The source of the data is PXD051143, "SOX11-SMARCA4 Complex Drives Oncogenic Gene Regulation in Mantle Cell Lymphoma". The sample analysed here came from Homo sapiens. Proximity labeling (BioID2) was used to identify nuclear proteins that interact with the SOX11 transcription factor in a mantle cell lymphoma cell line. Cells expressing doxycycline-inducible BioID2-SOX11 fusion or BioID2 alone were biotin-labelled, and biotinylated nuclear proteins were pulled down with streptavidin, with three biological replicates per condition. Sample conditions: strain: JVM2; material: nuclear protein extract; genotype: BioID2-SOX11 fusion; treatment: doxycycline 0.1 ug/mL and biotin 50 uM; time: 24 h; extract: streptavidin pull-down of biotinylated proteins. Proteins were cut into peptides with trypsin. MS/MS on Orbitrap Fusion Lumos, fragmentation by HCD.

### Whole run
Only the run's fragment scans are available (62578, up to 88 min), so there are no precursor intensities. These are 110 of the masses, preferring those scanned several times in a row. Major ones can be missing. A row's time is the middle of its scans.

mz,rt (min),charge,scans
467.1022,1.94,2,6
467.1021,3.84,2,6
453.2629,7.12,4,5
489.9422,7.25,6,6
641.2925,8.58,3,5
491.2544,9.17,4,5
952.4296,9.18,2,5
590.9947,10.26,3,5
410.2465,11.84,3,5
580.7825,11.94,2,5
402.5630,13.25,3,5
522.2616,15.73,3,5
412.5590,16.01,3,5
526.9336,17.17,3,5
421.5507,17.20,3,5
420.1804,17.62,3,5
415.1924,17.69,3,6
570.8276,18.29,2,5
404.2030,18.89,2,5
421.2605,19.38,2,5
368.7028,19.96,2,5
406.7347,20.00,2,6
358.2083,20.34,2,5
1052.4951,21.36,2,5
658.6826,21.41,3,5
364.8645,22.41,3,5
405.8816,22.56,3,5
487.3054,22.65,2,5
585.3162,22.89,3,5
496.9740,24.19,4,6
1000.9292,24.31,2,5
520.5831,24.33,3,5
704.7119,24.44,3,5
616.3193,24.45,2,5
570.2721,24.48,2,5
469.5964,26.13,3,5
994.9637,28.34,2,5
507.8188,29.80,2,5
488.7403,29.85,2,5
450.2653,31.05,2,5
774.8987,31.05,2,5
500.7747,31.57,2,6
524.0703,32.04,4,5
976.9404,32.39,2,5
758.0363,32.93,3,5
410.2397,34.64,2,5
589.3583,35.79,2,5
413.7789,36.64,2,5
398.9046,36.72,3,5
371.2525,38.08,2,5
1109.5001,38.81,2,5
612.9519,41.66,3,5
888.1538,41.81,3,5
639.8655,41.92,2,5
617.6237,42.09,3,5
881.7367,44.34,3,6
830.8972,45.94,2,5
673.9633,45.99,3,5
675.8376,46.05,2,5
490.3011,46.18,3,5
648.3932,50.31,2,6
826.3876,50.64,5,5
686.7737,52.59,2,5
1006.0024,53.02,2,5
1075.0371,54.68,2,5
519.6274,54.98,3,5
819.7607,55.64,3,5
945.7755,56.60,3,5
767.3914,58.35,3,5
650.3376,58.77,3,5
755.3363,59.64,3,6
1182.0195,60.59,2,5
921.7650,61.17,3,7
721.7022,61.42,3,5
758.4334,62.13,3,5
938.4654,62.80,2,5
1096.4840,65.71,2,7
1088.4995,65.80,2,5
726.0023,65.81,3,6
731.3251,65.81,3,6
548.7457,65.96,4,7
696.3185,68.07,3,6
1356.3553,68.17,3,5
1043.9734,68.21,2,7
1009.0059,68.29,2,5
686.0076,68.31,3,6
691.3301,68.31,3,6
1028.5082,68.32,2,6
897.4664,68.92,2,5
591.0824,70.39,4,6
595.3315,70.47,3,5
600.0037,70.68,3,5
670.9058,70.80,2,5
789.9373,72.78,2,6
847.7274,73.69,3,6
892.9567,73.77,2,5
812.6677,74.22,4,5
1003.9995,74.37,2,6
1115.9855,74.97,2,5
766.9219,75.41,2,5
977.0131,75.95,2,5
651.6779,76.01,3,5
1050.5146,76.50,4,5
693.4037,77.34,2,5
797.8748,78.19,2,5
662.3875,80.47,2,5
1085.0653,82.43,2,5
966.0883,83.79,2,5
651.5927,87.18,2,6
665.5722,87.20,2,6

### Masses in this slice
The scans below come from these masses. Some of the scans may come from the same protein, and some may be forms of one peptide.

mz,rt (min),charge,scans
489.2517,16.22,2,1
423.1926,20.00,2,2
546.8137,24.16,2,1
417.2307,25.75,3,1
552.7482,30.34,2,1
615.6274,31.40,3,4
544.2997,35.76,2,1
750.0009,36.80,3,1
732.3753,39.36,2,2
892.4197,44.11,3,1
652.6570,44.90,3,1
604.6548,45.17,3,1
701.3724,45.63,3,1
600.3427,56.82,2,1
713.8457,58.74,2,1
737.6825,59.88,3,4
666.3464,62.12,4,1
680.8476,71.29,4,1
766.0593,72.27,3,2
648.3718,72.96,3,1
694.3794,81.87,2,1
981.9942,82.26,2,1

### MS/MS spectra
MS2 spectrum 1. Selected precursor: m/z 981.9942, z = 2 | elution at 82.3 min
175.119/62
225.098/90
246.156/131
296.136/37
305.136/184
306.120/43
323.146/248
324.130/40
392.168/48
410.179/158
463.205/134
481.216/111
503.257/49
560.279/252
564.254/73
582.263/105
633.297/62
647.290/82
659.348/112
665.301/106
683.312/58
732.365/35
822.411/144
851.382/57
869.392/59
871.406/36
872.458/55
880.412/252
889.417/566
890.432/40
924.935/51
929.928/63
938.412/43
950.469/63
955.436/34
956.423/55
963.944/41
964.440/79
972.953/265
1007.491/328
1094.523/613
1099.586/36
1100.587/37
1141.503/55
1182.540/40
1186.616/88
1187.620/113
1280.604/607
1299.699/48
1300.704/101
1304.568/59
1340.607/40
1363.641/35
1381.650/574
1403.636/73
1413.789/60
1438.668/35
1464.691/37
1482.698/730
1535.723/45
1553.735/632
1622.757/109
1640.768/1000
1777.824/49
Fragment ions: 175.12 [y1], 246.16 [y2], 503.26 [y4], 1464.69 [y13]
Top hit: KEIQGFLDC(cam)AARAQEAR, probability 90%
Likely interfering peptide: NAHSATTWSGQYVGGAEAR, 2+, precursor 981.96. Ions: 323.15 [b3], 410.18 [b4], 481.22 [b5], 560.28 [y6], 582.26 [b6], 659.35 [y7], 683.31 [b7], 822.41 [y8], 869.39 [b8], 950.47 [y9], 956.42 [b9], 1007.49 [y10], 1094.52 [y11], 1141.50 [b11], 1280.60 [y12], 1304.57 [b12], 1381.65 [y13], 1403.64 [b13], 1482.70 [y14], 1553.74 [y15], 1640.77 [y16], 1777.82 [y17]

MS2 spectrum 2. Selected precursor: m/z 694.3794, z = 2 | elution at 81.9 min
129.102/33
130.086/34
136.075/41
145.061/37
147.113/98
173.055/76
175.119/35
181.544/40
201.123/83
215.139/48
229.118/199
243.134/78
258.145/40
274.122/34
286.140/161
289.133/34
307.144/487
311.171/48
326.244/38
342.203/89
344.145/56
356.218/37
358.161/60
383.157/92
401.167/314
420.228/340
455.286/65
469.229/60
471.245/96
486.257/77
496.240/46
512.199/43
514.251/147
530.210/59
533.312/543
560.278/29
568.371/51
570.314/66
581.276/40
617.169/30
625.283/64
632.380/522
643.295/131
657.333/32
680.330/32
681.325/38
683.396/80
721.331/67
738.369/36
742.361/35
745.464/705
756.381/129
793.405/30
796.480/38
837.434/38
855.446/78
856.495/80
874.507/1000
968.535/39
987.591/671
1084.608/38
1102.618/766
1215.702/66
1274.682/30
Fragment ions: 147.11 [y1], 307.14 [y2], 420.23 [y3], 533.31 [y4], 632.38 [y5], 745.46 [y6], 874.51 [y7], 987.59 [y8], 1102.62 [y9], 1215.70 [y10], 173.06 [b2], 286.14 [b3], 401.17 [b4], 514.25 [b5], 643.30 [b6], 756.38 [b7], 855.45 [b8], 968.54 [b9], 129.10 [y1-H2O], 130.09 [y1-NH3], 289.13 [y2-H2O], 856.50 [y7-H2O], 1084.61 [y9-H2O], 383.16 [b4-H2O], 496.24 [b5-H2O], 625.28 [b6-H2O], 738.37 [b7-H2O], 837.43 [b8-H2O], 145.06 [a2], 258.15 [a3], 486.26 [a5], 201.12 [internal DL-CO], 215.14 [internal LE-CO], 229.12 [internal DL], 243.13 [internal LE], 274.12 [internal LC(cam)], 326.24 [internal LVL], 342.20 [internal LDL], 344.15 [internal DLD], 356.22 [internal LEL], 358.16 [internal DLE], 455.29 [internal LELV], 471.25 [internal LDLE]
Top hit: GDLDLELVLLC(cam)K, probability 99%

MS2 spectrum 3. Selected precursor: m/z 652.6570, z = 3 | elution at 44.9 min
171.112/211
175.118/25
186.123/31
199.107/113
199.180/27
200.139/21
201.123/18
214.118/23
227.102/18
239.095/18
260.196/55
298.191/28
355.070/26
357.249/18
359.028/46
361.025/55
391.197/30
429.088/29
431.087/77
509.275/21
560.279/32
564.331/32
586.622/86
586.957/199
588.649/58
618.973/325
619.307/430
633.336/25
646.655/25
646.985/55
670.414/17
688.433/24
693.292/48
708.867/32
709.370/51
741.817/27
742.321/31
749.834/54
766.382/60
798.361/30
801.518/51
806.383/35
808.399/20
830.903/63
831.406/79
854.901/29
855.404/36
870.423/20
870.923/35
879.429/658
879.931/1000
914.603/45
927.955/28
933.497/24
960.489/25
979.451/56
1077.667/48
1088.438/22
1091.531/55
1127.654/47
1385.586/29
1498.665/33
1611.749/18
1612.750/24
Fragment ions: 260.20 [y2], 670.41 [y6], 1127.65 [y10], 564.33 [y10++], 708.87 [y12++], 766.38 [y13++], 830.90 [y14++], 879.43 [y15++], 586.62 [y15+++], 927.96 [y16++], 618.97 [y16+++], 199.11 [b2], 870.42 [y15-H2O++], 870.92 [y15-NH3++], 171.11 [a2], 646.66 [precursor-H2O+++], 646.99 [precursor-NH3+++], 619.31 [y16+++ isotope], 709.37 [y12++ isotope], 831.41 [y14++ isotope], 879.93 [y15++ isotope]
Top hit: TPPEDC(cam)EGPFRPAEILK, probability 99%

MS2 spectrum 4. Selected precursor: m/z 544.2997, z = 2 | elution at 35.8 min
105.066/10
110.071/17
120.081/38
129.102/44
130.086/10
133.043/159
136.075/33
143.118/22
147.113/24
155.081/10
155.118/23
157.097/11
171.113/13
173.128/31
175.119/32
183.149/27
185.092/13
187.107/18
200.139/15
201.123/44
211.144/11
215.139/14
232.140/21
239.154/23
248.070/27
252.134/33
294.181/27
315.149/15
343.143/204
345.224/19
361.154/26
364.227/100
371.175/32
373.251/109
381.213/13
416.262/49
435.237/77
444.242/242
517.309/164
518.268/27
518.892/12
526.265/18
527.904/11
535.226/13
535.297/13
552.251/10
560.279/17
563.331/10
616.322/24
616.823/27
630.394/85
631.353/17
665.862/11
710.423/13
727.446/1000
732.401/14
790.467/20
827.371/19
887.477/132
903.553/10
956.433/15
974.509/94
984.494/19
Fragment ions: 175.12 [y1], 232.14 [y2], 345.22 [y3], 416.26 [y4], 517.31 [y5], 630.39 [y6], 727.45 [y7], 364.23 [y7++], 887.48 [y8], 444.24 [y8++], 974.51 [y9], 201.12 [b2], 361.15 [b3], 710.42 [y7-NH3], 435.24 [y8-H2O++], 343.14 [b3-H2O], 173.13 [a2], 535.30 [precursor-H2O++], 143.12 [internal LG-CO], 171.11 [internal LG], 183.15 [internal PI-CO], 211.14 [internal PI], 215.14 [internal IT], 248.07 [internal SC(cam)], 371.18 [internal C(cam)PI], 133.04 [immonium C(cam)]
Top hit: LSC(cam)PITALGR, probability 99%

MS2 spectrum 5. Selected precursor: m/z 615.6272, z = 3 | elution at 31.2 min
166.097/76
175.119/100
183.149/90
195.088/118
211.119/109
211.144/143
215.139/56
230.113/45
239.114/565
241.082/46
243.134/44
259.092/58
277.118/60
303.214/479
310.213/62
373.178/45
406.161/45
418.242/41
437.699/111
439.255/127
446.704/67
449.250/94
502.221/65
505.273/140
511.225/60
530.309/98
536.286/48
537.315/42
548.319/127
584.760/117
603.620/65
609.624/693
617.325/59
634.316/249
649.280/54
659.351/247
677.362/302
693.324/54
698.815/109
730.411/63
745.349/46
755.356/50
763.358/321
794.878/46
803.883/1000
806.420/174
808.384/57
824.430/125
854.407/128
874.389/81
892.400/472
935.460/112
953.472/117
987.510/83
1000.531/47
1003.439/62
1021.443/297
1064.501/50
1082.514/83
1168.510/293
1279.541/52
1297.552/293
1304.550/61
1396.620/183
Fragment ions: 175.12 [y1], 303.21 [y2], 418.24 [y3], 505.27 [y4], 634.32 [y5], 763.36 [y6], 892.40 [y7], 446.70 [y7++], 1021.44 [y8], 511.23 [y8++], 1168.51 [y9], 584.76 [y9++], 1297.55 [y10], 649.28 [y10++], 1396.62 [y11], 698.82 [y11++], 755.36 [y12++], 803.88 [y13++], 854.41 [y14++], 239.11 [b2], 449.25 [b4], 548.32 [b5], 677.36 [b6], 824.43 [b7], 953.47 [b8], 1082.51 [b9], 745.35 [y6-H2O], 373.18 [y6-H2O++], 874.39 [y7-H2O], 437.70 [y7-H2O++], 1003.44 [y8-H2O], 502.22 [y8-H2O++], 1279.54 [y10-H2O], 794.88 [y13-H2O++], 530.31 [b5-H2O], 659.35 [b6-H2O], 806.42 [b7-H2O], 935.46 [b8-H2O], 1064.50 [b9-H2O], 211.12 [a2], 609.62 [precursor-H2O+++], 183.15 [internal PL-CO], 211.14 [internal PL], 241.08 [internal EE-H2O], 259.09 [internal EE], 277.12 [internal EF], 310.21 [internal PLV], 406.16 [internal EFE], 439.26 [internal PLVE]
Top hit: HTPLVEFEEEESDKR, probability 99%

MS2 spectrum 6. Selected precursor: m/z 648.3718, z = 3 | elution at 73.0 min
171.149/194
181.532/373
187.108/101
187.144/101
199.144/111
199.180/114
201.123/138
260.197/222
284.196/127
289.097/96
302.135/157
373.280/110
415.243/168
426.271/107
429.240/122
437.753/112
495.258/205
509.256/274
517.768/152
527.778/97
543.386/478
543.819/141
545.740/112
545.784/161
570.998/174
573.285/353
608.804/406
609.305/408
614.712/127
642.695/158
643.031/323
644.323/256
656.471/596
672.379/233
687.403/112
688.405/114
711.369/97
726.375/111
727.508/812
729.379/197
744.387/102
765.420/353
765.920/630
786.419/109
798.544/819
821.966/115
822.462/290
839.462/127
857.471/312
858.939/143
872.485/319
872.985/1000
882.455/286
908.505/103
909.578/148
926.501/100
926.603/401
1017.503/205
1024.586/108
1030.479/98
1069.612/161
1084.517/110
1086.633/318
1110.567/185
Fragment ions: 260.20 [y2], 373.28 [y3], 187.14 [y3++], 543.39 [y5], 656.47 [y6], 727.51 [y7], 798.54 [y8], 926.60 [y9], 1086.63 [y10], 543.82 [y10++], 744.39 [b7], 857.47 [b8], 429.24 [b8++], 1017.50 [b9], 509.26 [b9++], 573.29 [b10++], 608.80 [b11++], 644.32 [b12++], 729.38 [b14++], 909.58 [y9-NH3], 1069.61 [y10-NH3], 726.38 [b7-H2O], 839.46 [b8-H2O], 642.70 [precursor-NH3+++], 201.12 [internal SL], 284.20 [internal LGL], 289.10 [internal C(cam)Q], 609.31 [b11++ isotope], 643.03 [precursor-NH3+++ isotope]
Top hit: K(cm)AAAKESLC(cam)QAALGLILK, probability 50%; else KAAAK(cm)ESLC(cam)QAALGLILK, probability 25%

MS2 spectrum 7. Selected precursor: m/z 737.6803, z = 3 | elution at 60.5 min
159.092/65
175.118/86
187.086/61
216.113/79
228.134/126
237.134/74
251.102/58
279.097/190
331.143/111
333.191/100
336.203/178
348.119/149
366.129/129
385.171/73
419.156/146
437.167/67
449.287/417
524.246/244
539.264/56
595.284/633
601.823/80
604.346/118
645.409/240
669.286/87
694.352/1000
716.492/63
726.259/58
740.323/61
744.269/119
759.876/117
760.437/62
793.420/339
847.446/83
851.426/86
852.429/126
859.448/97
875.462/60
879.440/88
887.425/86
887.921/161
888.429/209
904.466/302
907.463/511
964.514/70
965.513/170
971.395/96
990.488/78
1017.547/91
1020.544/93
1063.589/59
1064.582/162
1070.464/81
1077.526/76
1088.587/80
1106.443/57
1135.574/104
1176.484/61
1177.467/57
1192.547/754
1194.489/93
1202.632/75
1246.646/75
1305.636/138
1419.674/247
Fragment ions: 175.12 [y1], 875.46 [b9], 990.49 [b10], 1077.53 [b11], 539.26 [b11++], 1192.55 [b12]
Top hit: RGLVAAYSGDSDN(deam)EEELVER picked at isotope +1, probability 30%

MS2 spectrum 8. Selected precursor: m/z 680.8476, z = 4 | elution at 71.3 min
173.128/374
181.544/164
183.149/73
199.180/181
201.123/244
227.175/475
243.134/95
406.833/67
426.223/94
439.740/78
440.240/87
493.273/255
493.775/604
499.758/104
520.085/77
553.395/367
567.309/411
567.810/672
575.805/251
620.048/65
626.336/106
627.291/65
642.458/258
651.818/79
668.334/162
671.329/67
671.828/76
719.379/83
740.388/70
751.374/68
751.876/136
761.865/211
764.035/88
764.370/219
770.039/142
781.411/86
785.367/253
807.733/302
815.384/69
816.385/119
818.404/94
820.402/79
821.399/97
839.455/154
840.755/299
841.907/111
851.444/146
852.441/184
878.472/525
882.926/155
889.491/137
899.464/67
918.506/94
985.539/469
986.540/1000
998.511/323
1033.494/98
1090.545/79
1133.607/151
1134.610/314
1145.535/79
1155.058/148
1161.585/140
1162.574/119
Fragment ions: 627.29 [y4], 839.46 [y6], 1090.55 [y8], 651.82 [y10++], 761.87 [y12++], 818.40 [y13++], 882.93 [y14++], 1033.49 [y16++], 770.04 [y18+++], 807.73 [y19+++], 840.76 [y20+++], 201.12 [b2], 671.33 [y11-H2O++], 671.83 [y11-NH3++], 1145.54 [y18-H2O++], 173.13 [a2]
Top hit: SLVIELDK(cm)ELYGPDNHLVEWHR, probability 70%

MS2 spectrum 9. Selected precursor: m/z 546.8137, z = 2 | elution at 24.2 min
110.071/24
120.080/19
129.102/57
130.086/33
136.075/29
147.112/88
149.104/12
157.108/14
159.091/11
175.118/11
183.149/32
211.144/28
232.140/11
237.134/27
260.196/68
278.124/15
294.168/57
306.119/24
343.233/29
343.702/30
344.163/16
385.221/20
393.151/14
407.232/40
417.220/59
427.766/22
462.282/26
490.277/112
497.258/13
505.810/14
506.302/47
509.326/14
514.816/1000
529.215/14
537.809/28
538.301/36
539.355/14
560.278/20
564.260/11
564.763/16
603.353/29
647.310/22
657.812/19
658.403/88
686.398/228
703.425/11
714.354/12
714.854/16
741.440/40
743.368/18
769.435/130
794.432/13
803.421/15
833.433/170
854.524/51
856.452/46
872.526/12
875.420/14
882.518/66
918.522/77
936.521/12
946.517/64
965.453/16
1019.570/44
Fragment ions: 147.11 [y1], 260.20 [y2], 407.23 [y3], 506.30 [y4], 603.35 [y5], 936.52 [y8], 490.28 [b4], 294.17 [b5++], 686.40 [b6], 343.70 [b6++], 833.43 [b7], 417.22 [b7++], 946.52 [b8], 129.10 [y1-H2O], 130.09 [y1-NH3], 343.23 [y3-CH4SO], 539.36 [y5-CH4SO], 872.53 [y8-CH4SO], 769.44 [b7-CH4SO], 882.52 [b8-CH4SO], 462.28 [a4], 658.40 [a6], 918.52 [a8], 514.82 [precursor-CH4SO++], 537.81 [precursor-H2O++], 538.30 [precursor-NH3++], 344.16 [internal PVM(ox)], 136.08 [immonium Y]
Top hit: RIGYPVM(ox)IK, probability 99%

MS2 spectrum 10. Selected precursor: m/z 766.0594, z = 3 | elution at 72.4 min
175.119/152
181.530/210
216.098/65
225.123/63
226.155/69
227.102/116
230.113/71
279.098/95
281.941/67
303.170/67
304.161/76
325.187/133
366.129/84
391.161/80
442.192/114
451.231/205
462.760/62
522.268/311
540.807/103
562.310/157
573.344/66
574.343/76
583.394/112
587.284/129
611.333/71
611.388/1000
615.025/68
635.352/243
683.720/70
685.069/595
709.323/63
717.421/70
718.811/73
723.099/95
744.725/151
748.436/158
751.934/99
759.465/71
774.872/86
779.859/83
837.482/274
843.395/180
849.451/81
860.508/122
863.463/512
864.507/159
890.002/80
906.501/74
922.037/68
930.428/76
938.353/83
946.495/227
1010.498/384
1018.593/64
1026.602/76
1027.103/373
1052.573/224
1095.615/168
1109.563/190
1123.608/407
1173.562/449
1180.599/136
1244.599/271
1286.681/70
Fragment ions: 175.12 [y1], 304.16 [y2], 451.23 [y3], 522.27 [y4], 635.35 [y5], 748.44 [y6], 863.46 [y7], 1010.50 [y8], 1173.56 [y9], 587.28 [y9++], 1244.60 [y10], 843.40 [y14++], 611.39 [b5], 837.48 [b7], 462.76 [b8++], 1052.57 [b9], 1123.61 [b10], 562.31 [b10++], 1286.68 [b11], 774.87 [b13++], 946.50 [y8-CH4SO], 1109.56 [y9-CH4SO], 1180.60 [y10-CH4SO], 906.50 [b8-H2O], 583.39 [a5], 1095.62 [a10], 744.73 [precursor-CH4SO+++], 216.10 [internal SQ], 227.10 [internal PE], 442.19 [internal PESQ]
Top hit: IRELVPESQAYM(ox)DLLAFER, probability 99%

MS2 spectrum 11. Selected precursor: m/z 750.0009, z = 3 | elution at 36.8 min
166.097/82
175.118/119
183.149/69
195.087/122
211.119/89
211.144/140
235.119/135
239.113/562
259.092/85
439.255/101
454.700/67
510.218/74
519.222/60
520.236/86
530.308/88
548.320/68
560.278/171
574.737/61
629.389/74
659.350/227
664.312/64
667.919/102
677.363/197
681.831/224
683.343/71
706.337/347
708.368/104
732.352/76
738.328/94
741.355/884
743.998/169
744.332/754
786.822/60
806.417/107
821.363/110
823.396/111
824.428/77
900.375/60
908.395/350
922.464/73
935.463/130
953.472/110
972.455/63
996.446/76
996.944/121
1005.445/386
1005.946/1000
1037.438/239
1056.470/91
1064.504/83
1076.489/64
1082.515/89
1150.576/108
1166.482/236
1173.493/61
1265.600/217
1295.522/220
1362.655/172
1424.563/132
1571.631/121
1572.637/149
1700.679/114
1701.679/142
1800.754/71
Against scan 5, the neutral mass is about 403.12 Da heavier. Recurring here: scan 5's b2, b5, b6, b7, b8 and b9. Shifted by that mass: scan 5's y2 to 706.34 (y5 here), y3 to 821.36 (y6 here), y4 to 908.40 (y7 here), y5 to 1037.44 (y8 here), y6 to 1166.48 (y9 here).
Fragment ions: 520.24 [y4], 706.34 [y5], 821.36 [y6], 908.40 [y7], 454.70 [y7++], 1037.44 [y8], 519.22 [y8++], 1166.48 [y9], 1295.52 [y10], 1424.56 [y11], 1571.63 [y12], 1700.68 [y13], 900.38 [y14++], 1005.45 [y16++], 239.11 [b2], 548.32 [b5], 677.36 [b6], 824.43 [b7], 953.47 [b8], 1082.52 [b9], 510.22 [y8-H2O++], 574.74 [y9-H2O++], 996.45 [y16-H2O++], 530.31 [b5-H2O], 659.35 [b6-H2O], 806.42 [b7-H2O], 935.46 [b8-H2O], 1064.50 [b9-H2O], 211.12 [a2], 744.00 [precursor-H2O+++], 183.15 [internal PL-CO], 211.14 [internal PL], 259.09 [internal EE], 439.26 [internal PLVE], 996.94 [y16-H2O++ isotope], 1572.64 [y12 isotope], 1701.68 [y13 isotope]
Top hit: HTPLVEFEEEESDK(cm)RESE, probability 75%

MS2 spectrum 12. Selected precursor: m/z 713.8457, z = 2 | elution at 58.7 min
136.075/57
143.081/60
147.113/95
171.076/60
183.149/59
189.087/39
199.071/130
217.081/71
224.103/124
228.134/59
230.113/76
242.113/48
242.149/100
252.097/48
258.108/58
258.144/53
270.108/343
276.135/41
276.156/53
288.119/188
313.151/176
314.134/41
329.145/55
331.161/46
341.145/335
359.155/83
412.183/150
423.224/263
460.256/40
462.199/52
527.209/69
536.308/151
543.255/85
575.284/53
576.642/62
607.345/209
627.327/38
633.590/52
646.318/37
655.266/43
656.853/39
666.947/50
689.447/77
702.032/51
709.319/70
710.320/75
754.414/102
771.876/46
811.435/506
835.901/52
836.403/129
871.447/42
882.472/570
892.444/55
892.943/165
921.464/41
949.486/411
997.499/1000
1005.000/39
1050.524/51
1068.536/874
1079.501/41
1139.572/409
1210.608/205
Fragment ions: 147.11 [y1], 276.16 [y2], 423.22 [y3], 536.31 [y4], 607.35 [y5], 754.41 [y6], 811.44 [y7], 882.47 [y8], 997.50 [y9], 1068.54 [y10], 1139.57 [y11], 1210.61 [y12], 217.08 [b2], 288.12 [b3], 359.16 [b4], 258.14 [y2-H2O], 1050.52 [y10-H2O], 199.07 [b2-H2O], 270.11 [b3-H2O], 341.15 [b4-H2O], 412.18 [b5-H2O], 527.21 [b6-H2O], 655.27 [b8-H2O], 189.09 [a2], 331.16 [a4], 143.08 [internal AA], 230.11 [internal SAA], 258.11 [internal AAD], 276.14 [internal AGF], 329.15 [internal AAAD]
Top hit: ESAAADAGFALFEK, probability 99%

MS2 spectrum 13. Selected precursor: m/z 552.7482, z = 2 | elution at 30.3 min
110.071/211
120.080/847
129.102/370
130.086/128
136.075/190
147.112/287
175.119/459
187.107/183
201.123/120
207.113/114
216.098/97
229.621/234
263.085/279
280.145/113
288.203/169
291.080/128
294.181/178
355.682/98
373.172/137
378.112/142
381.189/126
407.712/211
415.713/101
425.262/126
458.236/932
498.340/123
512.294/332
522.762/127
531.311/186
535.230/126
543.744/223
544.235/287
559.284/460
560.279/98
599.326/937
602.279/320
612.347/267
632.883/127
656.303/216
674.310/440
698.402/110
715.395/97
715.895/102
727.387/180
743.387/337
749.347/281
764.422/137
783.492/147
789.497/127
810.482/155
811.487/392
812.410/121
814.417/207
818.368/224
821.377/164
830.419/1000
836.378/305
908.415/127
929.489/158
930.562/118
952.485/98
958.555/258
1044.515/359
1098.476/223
Fragment ions: 175.12 [y1], 288.20 [y2], 425.26 [y3], 512.29 [y4], 599.33 [y5], 727.39 [y6], 814.42 [y7], 407.71 [y7++], 291.08 [b2], 378.11 [b3], 355.68 [y6-NH3++], 263.09 [a2], 543.74 [precursor-H2O++], 544.24 [precursor-NH3++], 110.07 [immonium H], 120.08 [immonium F]
Top hit: C(pyrocam)FSQSSHLR, probability 75%

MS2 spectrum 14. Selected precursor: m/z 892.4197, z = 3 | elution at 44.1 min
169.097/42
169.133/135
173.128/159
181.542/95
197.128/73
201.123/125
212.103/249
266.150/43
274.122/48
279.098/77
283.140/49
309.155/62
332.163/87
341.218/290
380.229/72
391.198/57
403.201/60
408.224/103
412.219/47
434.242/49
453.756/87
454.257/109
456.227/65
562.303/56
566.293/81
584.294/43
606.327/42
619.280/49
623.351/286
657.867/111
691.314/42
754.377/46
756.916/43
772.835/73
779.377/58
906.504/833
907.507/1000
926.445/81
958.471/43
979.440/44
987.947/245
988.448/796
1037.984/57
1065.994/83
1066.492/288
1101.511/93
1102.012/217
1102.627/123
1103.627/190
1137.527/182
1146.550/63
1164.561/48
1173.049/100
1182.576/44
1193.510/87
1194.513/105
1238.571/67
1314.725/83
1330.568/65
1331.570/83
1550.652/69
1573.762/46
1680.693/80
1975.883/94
Fragment ions: no ion series assigned
Top hit: unassigned

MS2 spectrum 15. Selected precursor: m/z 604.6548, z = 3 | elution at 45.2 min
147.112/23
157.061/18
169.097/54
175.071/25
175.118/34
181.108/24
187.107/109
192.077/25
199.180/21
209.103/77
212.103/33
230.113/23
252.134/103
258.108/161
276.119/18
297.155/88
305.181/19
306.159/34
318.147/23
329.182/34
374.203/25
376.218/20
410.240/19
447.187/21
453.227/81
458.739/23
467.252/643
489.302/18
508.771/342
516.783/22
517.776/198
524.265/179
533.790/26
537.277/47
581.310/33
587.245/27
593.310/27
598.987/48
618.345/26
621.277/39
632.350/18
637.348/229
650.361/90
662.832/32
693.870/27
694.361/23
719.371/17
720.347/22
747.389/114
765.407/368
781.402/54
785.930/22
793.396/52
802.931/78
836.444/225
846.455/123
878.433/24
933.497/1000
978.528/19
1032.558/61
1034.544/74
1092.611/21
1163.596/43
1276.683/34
Fragment ions: 175.12 [y1], 593.31 [y5], 297.16 [y5++], 878.43 [y7], 1034.54 [y8], 517.78 [y8++], 1163.60 [y9], 1276.68 [y10], 508.77 [y8-H2O++]
Top hit: ALGEYLERERSSFPR picked at isotope +2, probability 25%

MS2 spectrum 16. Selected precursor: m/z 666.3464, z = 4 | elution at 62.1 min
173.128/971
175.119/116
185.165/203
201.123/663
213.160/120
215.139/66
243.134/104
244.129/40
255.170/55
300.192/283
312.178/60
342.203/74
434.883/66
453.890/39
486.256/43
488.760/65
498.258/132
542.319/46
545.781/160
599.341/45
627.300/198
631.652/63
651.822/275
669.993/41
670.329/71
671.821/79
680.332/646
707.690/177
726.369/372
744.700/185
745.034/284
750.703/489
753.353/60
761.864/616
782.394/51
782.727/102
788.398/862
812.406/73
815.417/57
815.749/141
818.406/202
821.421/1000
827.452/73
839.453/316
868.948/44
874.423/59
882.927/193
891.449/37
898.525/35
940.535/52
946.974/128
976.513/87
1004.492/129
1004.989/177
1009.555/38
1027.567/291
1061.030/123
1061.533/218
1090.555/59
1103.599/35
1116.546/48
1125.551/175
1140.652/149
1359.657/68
Fragment ions: 175.12 [y1], 312.18 [y2], 498.26 [y3], 627.30 [y4], 726.37 [y5], 839.45 [y6], 976.51 [y7], 488.76 [y7++], 1090.56 [y8], 545.78 [y8++], 651.82 [y10++], 434.88 [y10+++], 1359.66 [y11], 680.33 [y11++], 453.89 [y11+++], 761.86 [y12++], 818.41 [y13++], 882.93 [y14++], 946.97 [y15++], 631.65 [y15+++], 1004.49 [y16++], 669.99 [y16+++], 1061.03 [y17++], 707.69 [y17+++], 1125.55 [y18++], 750.70 [y18+++], 788.40 [y19+++], 821.42 [y20+++], 201.12 [b2], 300.19 [b3], 542.32 [b5], 898.53 [b8], 1027.57 [b9], 1140.65 [b10], 671.82 [y11-NH3++], 753.35 [y12-NH3++], 1116.55 [y18-H2O++], 1009.56 [b9-H2O], 173.13 [a2], 185.17 [internal LV-CO], 213.16 [internal LV], 215.14 [internal IE-CO], 243.13 [internal IE], 244.13 [internal DK], 342.20 [internal VIE], 486.26 [internal ELDK], 670.33 [y16+++ isotope], 1004.99 [y16++ isotope], 1061.53 [y17++ isotope]
Top hit: SLVIELDKELYGPDNHLVEWHR, probability 99%

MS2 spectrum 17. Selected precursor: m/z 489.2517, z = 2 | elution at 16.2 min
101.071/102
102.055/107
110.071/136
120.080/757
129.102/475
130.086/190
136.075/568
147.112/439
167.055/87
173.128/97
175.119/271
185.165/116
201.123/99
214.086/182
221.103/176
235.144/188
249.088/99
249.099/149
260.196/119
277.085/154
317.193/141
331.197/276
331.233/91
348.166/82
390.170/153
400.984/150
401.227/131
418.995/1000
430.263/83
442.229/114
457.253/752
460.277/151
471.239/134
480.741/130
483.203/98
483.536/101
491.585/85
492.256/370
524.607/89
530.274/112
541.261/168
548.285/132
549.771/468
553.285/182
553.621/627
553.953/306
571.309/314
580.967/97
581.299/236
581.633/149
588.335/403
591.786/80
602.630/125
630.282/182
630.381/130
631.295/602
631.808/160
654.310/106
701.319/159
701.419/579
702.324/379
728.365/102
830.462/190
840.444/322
Fragment ions: 147.11 [y1], 260.20 [y2], 331.23 [y3], 460.28 [y4], 588.34 [y5], 701.42 [y6], 830.46 [y7], 277.09 [b2], 390.17 [b3], 129.10 [y1-H2O], 130.09 [y1-NH3], 571.31 [y5-NH3], 654.31 [b6-CH4SO], 249.09 [a2], 457.25 [precursor-CH4SO++], 480.74 [precursor-NH3++], 442.23 [internal IQEA], 101.07 [immonium Q], 102.06 [immonium E]
Top hit: M(ox)EIQEAIK, probability 99%

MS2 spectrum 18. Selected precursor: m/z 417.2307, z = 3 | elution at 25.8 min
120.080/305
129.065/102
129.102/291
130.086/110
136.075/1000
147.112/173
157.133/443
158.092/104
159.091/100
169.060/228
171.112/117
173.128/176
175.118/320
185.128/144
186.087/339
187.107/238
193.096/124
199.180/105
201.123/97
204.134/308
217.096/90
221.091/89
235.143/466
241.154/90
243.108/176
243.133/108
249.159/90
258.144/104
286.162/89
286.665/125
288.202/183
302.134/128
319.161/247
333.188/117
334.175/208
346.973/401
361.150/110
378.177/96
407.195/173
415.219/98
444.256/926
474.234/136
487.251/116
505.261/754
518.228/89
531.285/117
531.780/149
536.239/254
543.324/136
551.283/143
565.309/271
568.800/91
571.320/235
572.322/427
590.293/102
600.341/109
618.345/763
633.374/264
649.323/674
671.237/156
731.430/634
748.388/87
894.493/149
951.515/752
Fragment ions: 147.11 [y1], 204.13 [y2], 319.16 [y3], 505.26 [y4], 618.35 [y5], 731.43 [y6], 894.49 [y7], 951.52 [y8], 568.80 [y10++], 171.11 [b2], 129.10 [y1-H2O], 130.09 [y1-NH3], 187.11 [y2-NH3], 302.13 [y3-NH3], 487.25 [y4-H2O], 531.29 [y9-H2O++], 531.78 [y9-NH3++], 243.11 [internal GQG], 334.18 [internal GYL], 415.22 [internal IK(cm)D], 136.08 [immonium Y]
Top hit: IGQGYLIK(cm)DGK, probability 75%

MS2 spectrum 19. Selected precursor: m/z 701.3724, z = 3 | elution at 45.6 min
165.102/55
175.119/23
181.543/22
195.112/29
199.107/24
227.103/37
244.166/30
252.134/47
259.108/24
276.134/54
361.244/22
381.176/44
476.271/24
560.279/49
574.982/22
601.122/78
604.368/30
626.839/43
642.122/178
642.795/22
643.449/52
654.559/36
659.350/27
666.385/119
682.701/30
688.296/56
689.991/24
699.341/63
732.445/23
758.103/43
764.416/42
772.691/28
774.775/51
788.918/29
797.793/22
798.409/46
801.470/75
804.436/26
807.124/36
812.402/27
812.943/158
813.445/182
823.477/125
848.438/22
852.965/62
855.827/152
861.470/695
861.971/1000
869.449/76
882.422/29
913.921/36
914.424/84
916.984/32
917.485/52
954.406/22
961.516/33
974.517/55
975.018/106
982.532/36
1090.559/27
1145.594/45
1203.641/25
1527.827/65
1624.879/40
Fragment ions: 361.24 [y3], 476.27 [y4], 604.37 [y5], 848.44 [y7], 961.52 [y8], 1090.56 [y9], 1203.64 [y10], 1527.83 [y13], 764.42 [y13++], 1624.88 [y14], 812.94 [y14++], 861.47 [y15++], 974.52 [y17++], 252.13 [b3], 381.18 [b4], 804.44 [y14-NH3++], 916.98 [y16-H2O++], 917.49 [y16-NH3++], 813.45 [y14++ isotope], 861.97 [y15++ isotope], 975.02 [y17++ isotope]
Top hit: GPPEPPPVQLELEDKDTLK, probability 99%

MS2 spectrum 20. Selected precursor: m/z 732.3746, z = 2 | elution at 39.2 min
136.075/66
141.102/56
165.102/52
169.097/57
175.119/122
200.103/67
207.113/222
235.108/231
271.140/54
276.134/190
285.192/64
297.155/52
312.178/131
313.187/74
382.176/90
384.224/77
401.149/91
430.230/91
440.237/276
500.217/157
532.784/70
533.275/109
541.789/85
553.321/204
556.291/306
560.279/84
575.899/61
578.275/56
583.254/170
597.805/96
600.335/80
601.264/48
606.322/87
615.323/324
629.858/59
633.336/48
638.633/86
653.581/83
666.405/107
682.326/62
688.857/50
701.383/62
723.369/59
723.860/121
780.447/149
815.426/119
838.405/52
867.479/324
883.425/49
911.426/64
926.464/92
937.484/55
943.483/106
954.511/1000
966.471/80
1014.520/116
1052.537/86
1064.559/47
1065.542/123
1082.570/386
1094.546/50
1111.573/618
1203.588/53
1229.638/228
Fragment ions: 175.12 [y1], 312.18 [y2], 440.24 [y3], 553.32 [y4], 666.41 [y5], 780.45 [y6], 867.48 [y7], 954.51 [y8], 1082.57 [y9], 541.79 [y9++], 1229.64 [y10], 615.32 [y10++], 688.86 [y11++], 235.11 [b2], 382.18 [b3], 911.43 [b8], 937.48 [y8-NH3], 1064.56 [y9-H2O], 1065.54 [y9-NH3], 532.78 [y9-H2O++], 533.28 [y9-NH3++], 606.32 [y10-H2O++], 207.11 [a2], 883.43 [a8], 723.37 [precursor-H2O++], 723.86 [precursor-NH3++], 276.13 [internal FQ]
Top hit: SFFQSSNLIQHR, probability 99%

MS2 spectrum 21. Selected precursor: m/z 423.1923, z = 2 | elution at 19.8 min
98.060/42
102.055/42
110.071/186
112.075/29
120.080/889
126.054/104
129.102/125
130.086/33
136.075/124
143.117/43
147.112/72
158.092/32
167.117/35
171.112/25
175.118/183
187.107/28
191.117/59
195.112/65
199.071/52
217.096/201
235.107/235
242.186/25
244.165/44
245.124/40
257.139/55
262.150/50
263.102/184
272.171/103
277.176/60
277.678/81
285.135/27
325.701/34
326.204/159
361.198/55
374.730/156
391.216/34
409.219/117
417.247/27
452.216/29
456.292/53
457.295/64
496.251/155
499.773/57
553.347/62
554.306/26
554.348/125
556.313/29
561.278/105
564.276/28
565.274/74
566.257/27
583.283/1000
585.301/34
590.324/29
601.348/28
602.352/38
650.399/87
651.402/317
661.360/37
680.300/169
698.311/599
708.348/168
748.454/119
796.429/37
Fragment ions: 175.12 [y1], 262.15 [y2], 409.22 [y3], 496.25 [y4], 583.28 [y5], 698.31 [y6], 263.10 [b2], 158.09 [y1-NH3], 245.12 [y2-NH3], 565.27 [y5-H2O], 566.26 [y5-NH3], 680.30 [y6-H2O], 235.11 [a2], 120.08 [immonium F]
Top hit: FDSSFSR, probability 99%

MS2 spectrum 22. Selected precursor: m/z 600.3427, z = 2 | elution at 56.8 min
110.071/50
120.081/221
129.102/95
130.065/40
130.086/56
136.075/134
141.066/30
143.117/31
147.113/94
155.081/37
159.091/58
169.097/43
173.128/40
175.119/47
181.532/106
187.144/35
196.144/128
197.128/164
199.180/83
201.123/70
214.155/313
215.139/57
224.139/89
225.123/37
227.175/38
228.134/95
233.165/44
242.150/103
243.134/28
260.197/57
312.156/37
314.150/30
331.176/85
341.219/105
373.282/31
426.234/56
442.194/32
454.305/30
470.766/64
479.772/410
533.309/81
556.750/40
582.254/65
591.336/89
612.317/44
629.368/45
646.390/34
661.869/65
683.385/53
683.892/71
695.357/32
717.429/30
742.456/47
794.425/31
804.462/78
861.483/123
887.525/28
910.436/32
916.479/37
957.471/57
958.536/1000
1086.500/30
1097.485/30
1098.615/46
Fragment ions: 147.11 [y1], 260.20 [y2], 533.31 [y4], 646.39 [y5], 717.43 [y6], 804.46 [y7], 861.48 [y8], 958.54 [y9], 479.77 [y9++], 242.15 [b2], 129.10 [y1-H2O], 130.09 [y1-NH3], 629.37 [y5-NH3], 470.77 [y9-H2O++], 224.14 [b2-H2O], 225.12 [b2-NH3], 214.16 [a2], 591.34 [precursor-H2O++], 155.08 [internal PG], 173.13 [internal SI-CO], 201.12 [internal SI], 426.23 [internal PGSAI], 612.32 [internal PGSAIW], 159.09 [immonium W]
Top hit: QLPGSAIWSIK, probability 99%

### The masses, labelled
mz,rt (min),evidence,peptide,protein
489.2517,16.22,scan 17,M(ox)EIQEAIK,SMARCD2
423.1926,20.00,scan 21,FDSSFSR,ZNF22
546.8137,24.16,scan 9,RIGYPVM(ox)IK,MCCC1
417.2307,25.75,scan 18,IGQGYLIK(cm)DGK (uncertain),"RPL3, if the peptide is right"
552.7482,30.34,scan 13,C(pyrocam)FSQSSHLR (uncertain),"ZNF22 (or a close relative), if the peptide is right"
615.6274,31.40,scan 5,HTPLVEFEEEESDKR,MCCC1
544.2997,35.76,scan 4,LSC(cam)PITALGR,DHX37
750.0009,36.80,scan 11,HTPLVEFEEEESDK(cm)RESE (uncertain),"MCCC1, if the peptide is right"
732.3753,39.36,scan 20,SFFQSSNLIQHR,ZNF22
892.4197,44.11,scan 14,no label,-
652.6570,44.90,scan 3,TPPEDC(cam)EGPFRPAEILK,NUP153
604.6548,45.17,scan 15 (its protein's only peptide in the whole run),ALGEYLERERSSFPR picked at isotope +2 (only a guess),"DYNC1H1, if the peptide is right (rests on one peptide)"
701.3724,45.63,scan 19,GPPEPPPVQLELEDKDTLK,DHX37
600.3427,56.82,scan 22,QLPGSAIWSIK,KMT2C
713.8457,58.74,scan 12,ESAAADAGFALFEK,RBM5
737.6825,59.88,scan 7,RGLVAAYSGDSDN(deam)EEELVER picked at isotope +1 (only a guess),"RBM5, if the peptide is right"
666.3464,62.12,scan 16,SLVIELDKELYGPDNHLVEWHR,SMARCD2
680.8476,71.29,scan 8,SLVIELDK(cm)ELYGPDNHLVEWHR (uncertain),"SMARCD2, if the peptide is right"
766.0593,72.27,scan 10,IRELVPESQAYM(ox)DLLAFER,SMARCD2 (or a close relative)
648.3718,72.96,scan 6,K(cm)AAAKESLC(cam)QAALGLILK (only a guess),"MCCC1, if the peptide is right"
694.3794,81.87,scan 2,GDLDLELVLLC(cam)K,ILF3
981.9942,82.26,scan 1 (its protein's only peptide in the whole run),KEIQGFLDC(cam)AARAQEAR,CHCHD1 (rests on one peptide)

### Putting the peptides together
- Scans 4 and 19: 2 peptides of Probable ATP-dependent RNA helicase DHX37 (DHX37, Q8IY37). These scans cover residues 23-41 and 764-773 of its 1157 residues.
- Scans 5 and 9: 2 peptides of Methylcrotonoyl-CoA carboxylase subunit alpha, mitochondrial (MCCC1, Q96RQ3). These scans cover residues 197-205 and 708-722 of its 725 residues. Scans 6 and 11 may belong here too.
- Scans 10, 16 and 17: 3 peptides of SWI/SNF-related matrix-associated actin-dependent regulator of chromatin subfamily D member 2 (SMARCD2, Q92925). These scans cover residues 149-167, 178-185 and 255-276 of its 531 residues. 1 of the peptides could also come from a close relative. Scan 8 may belong here too.
- Scans 20 and 21: 2 peptides of Zinc finger protein 22 (ZNF22, P17026). These scans cover residues 39-45 and 91-102 of its 224 residues. Scan 13 may belong here too.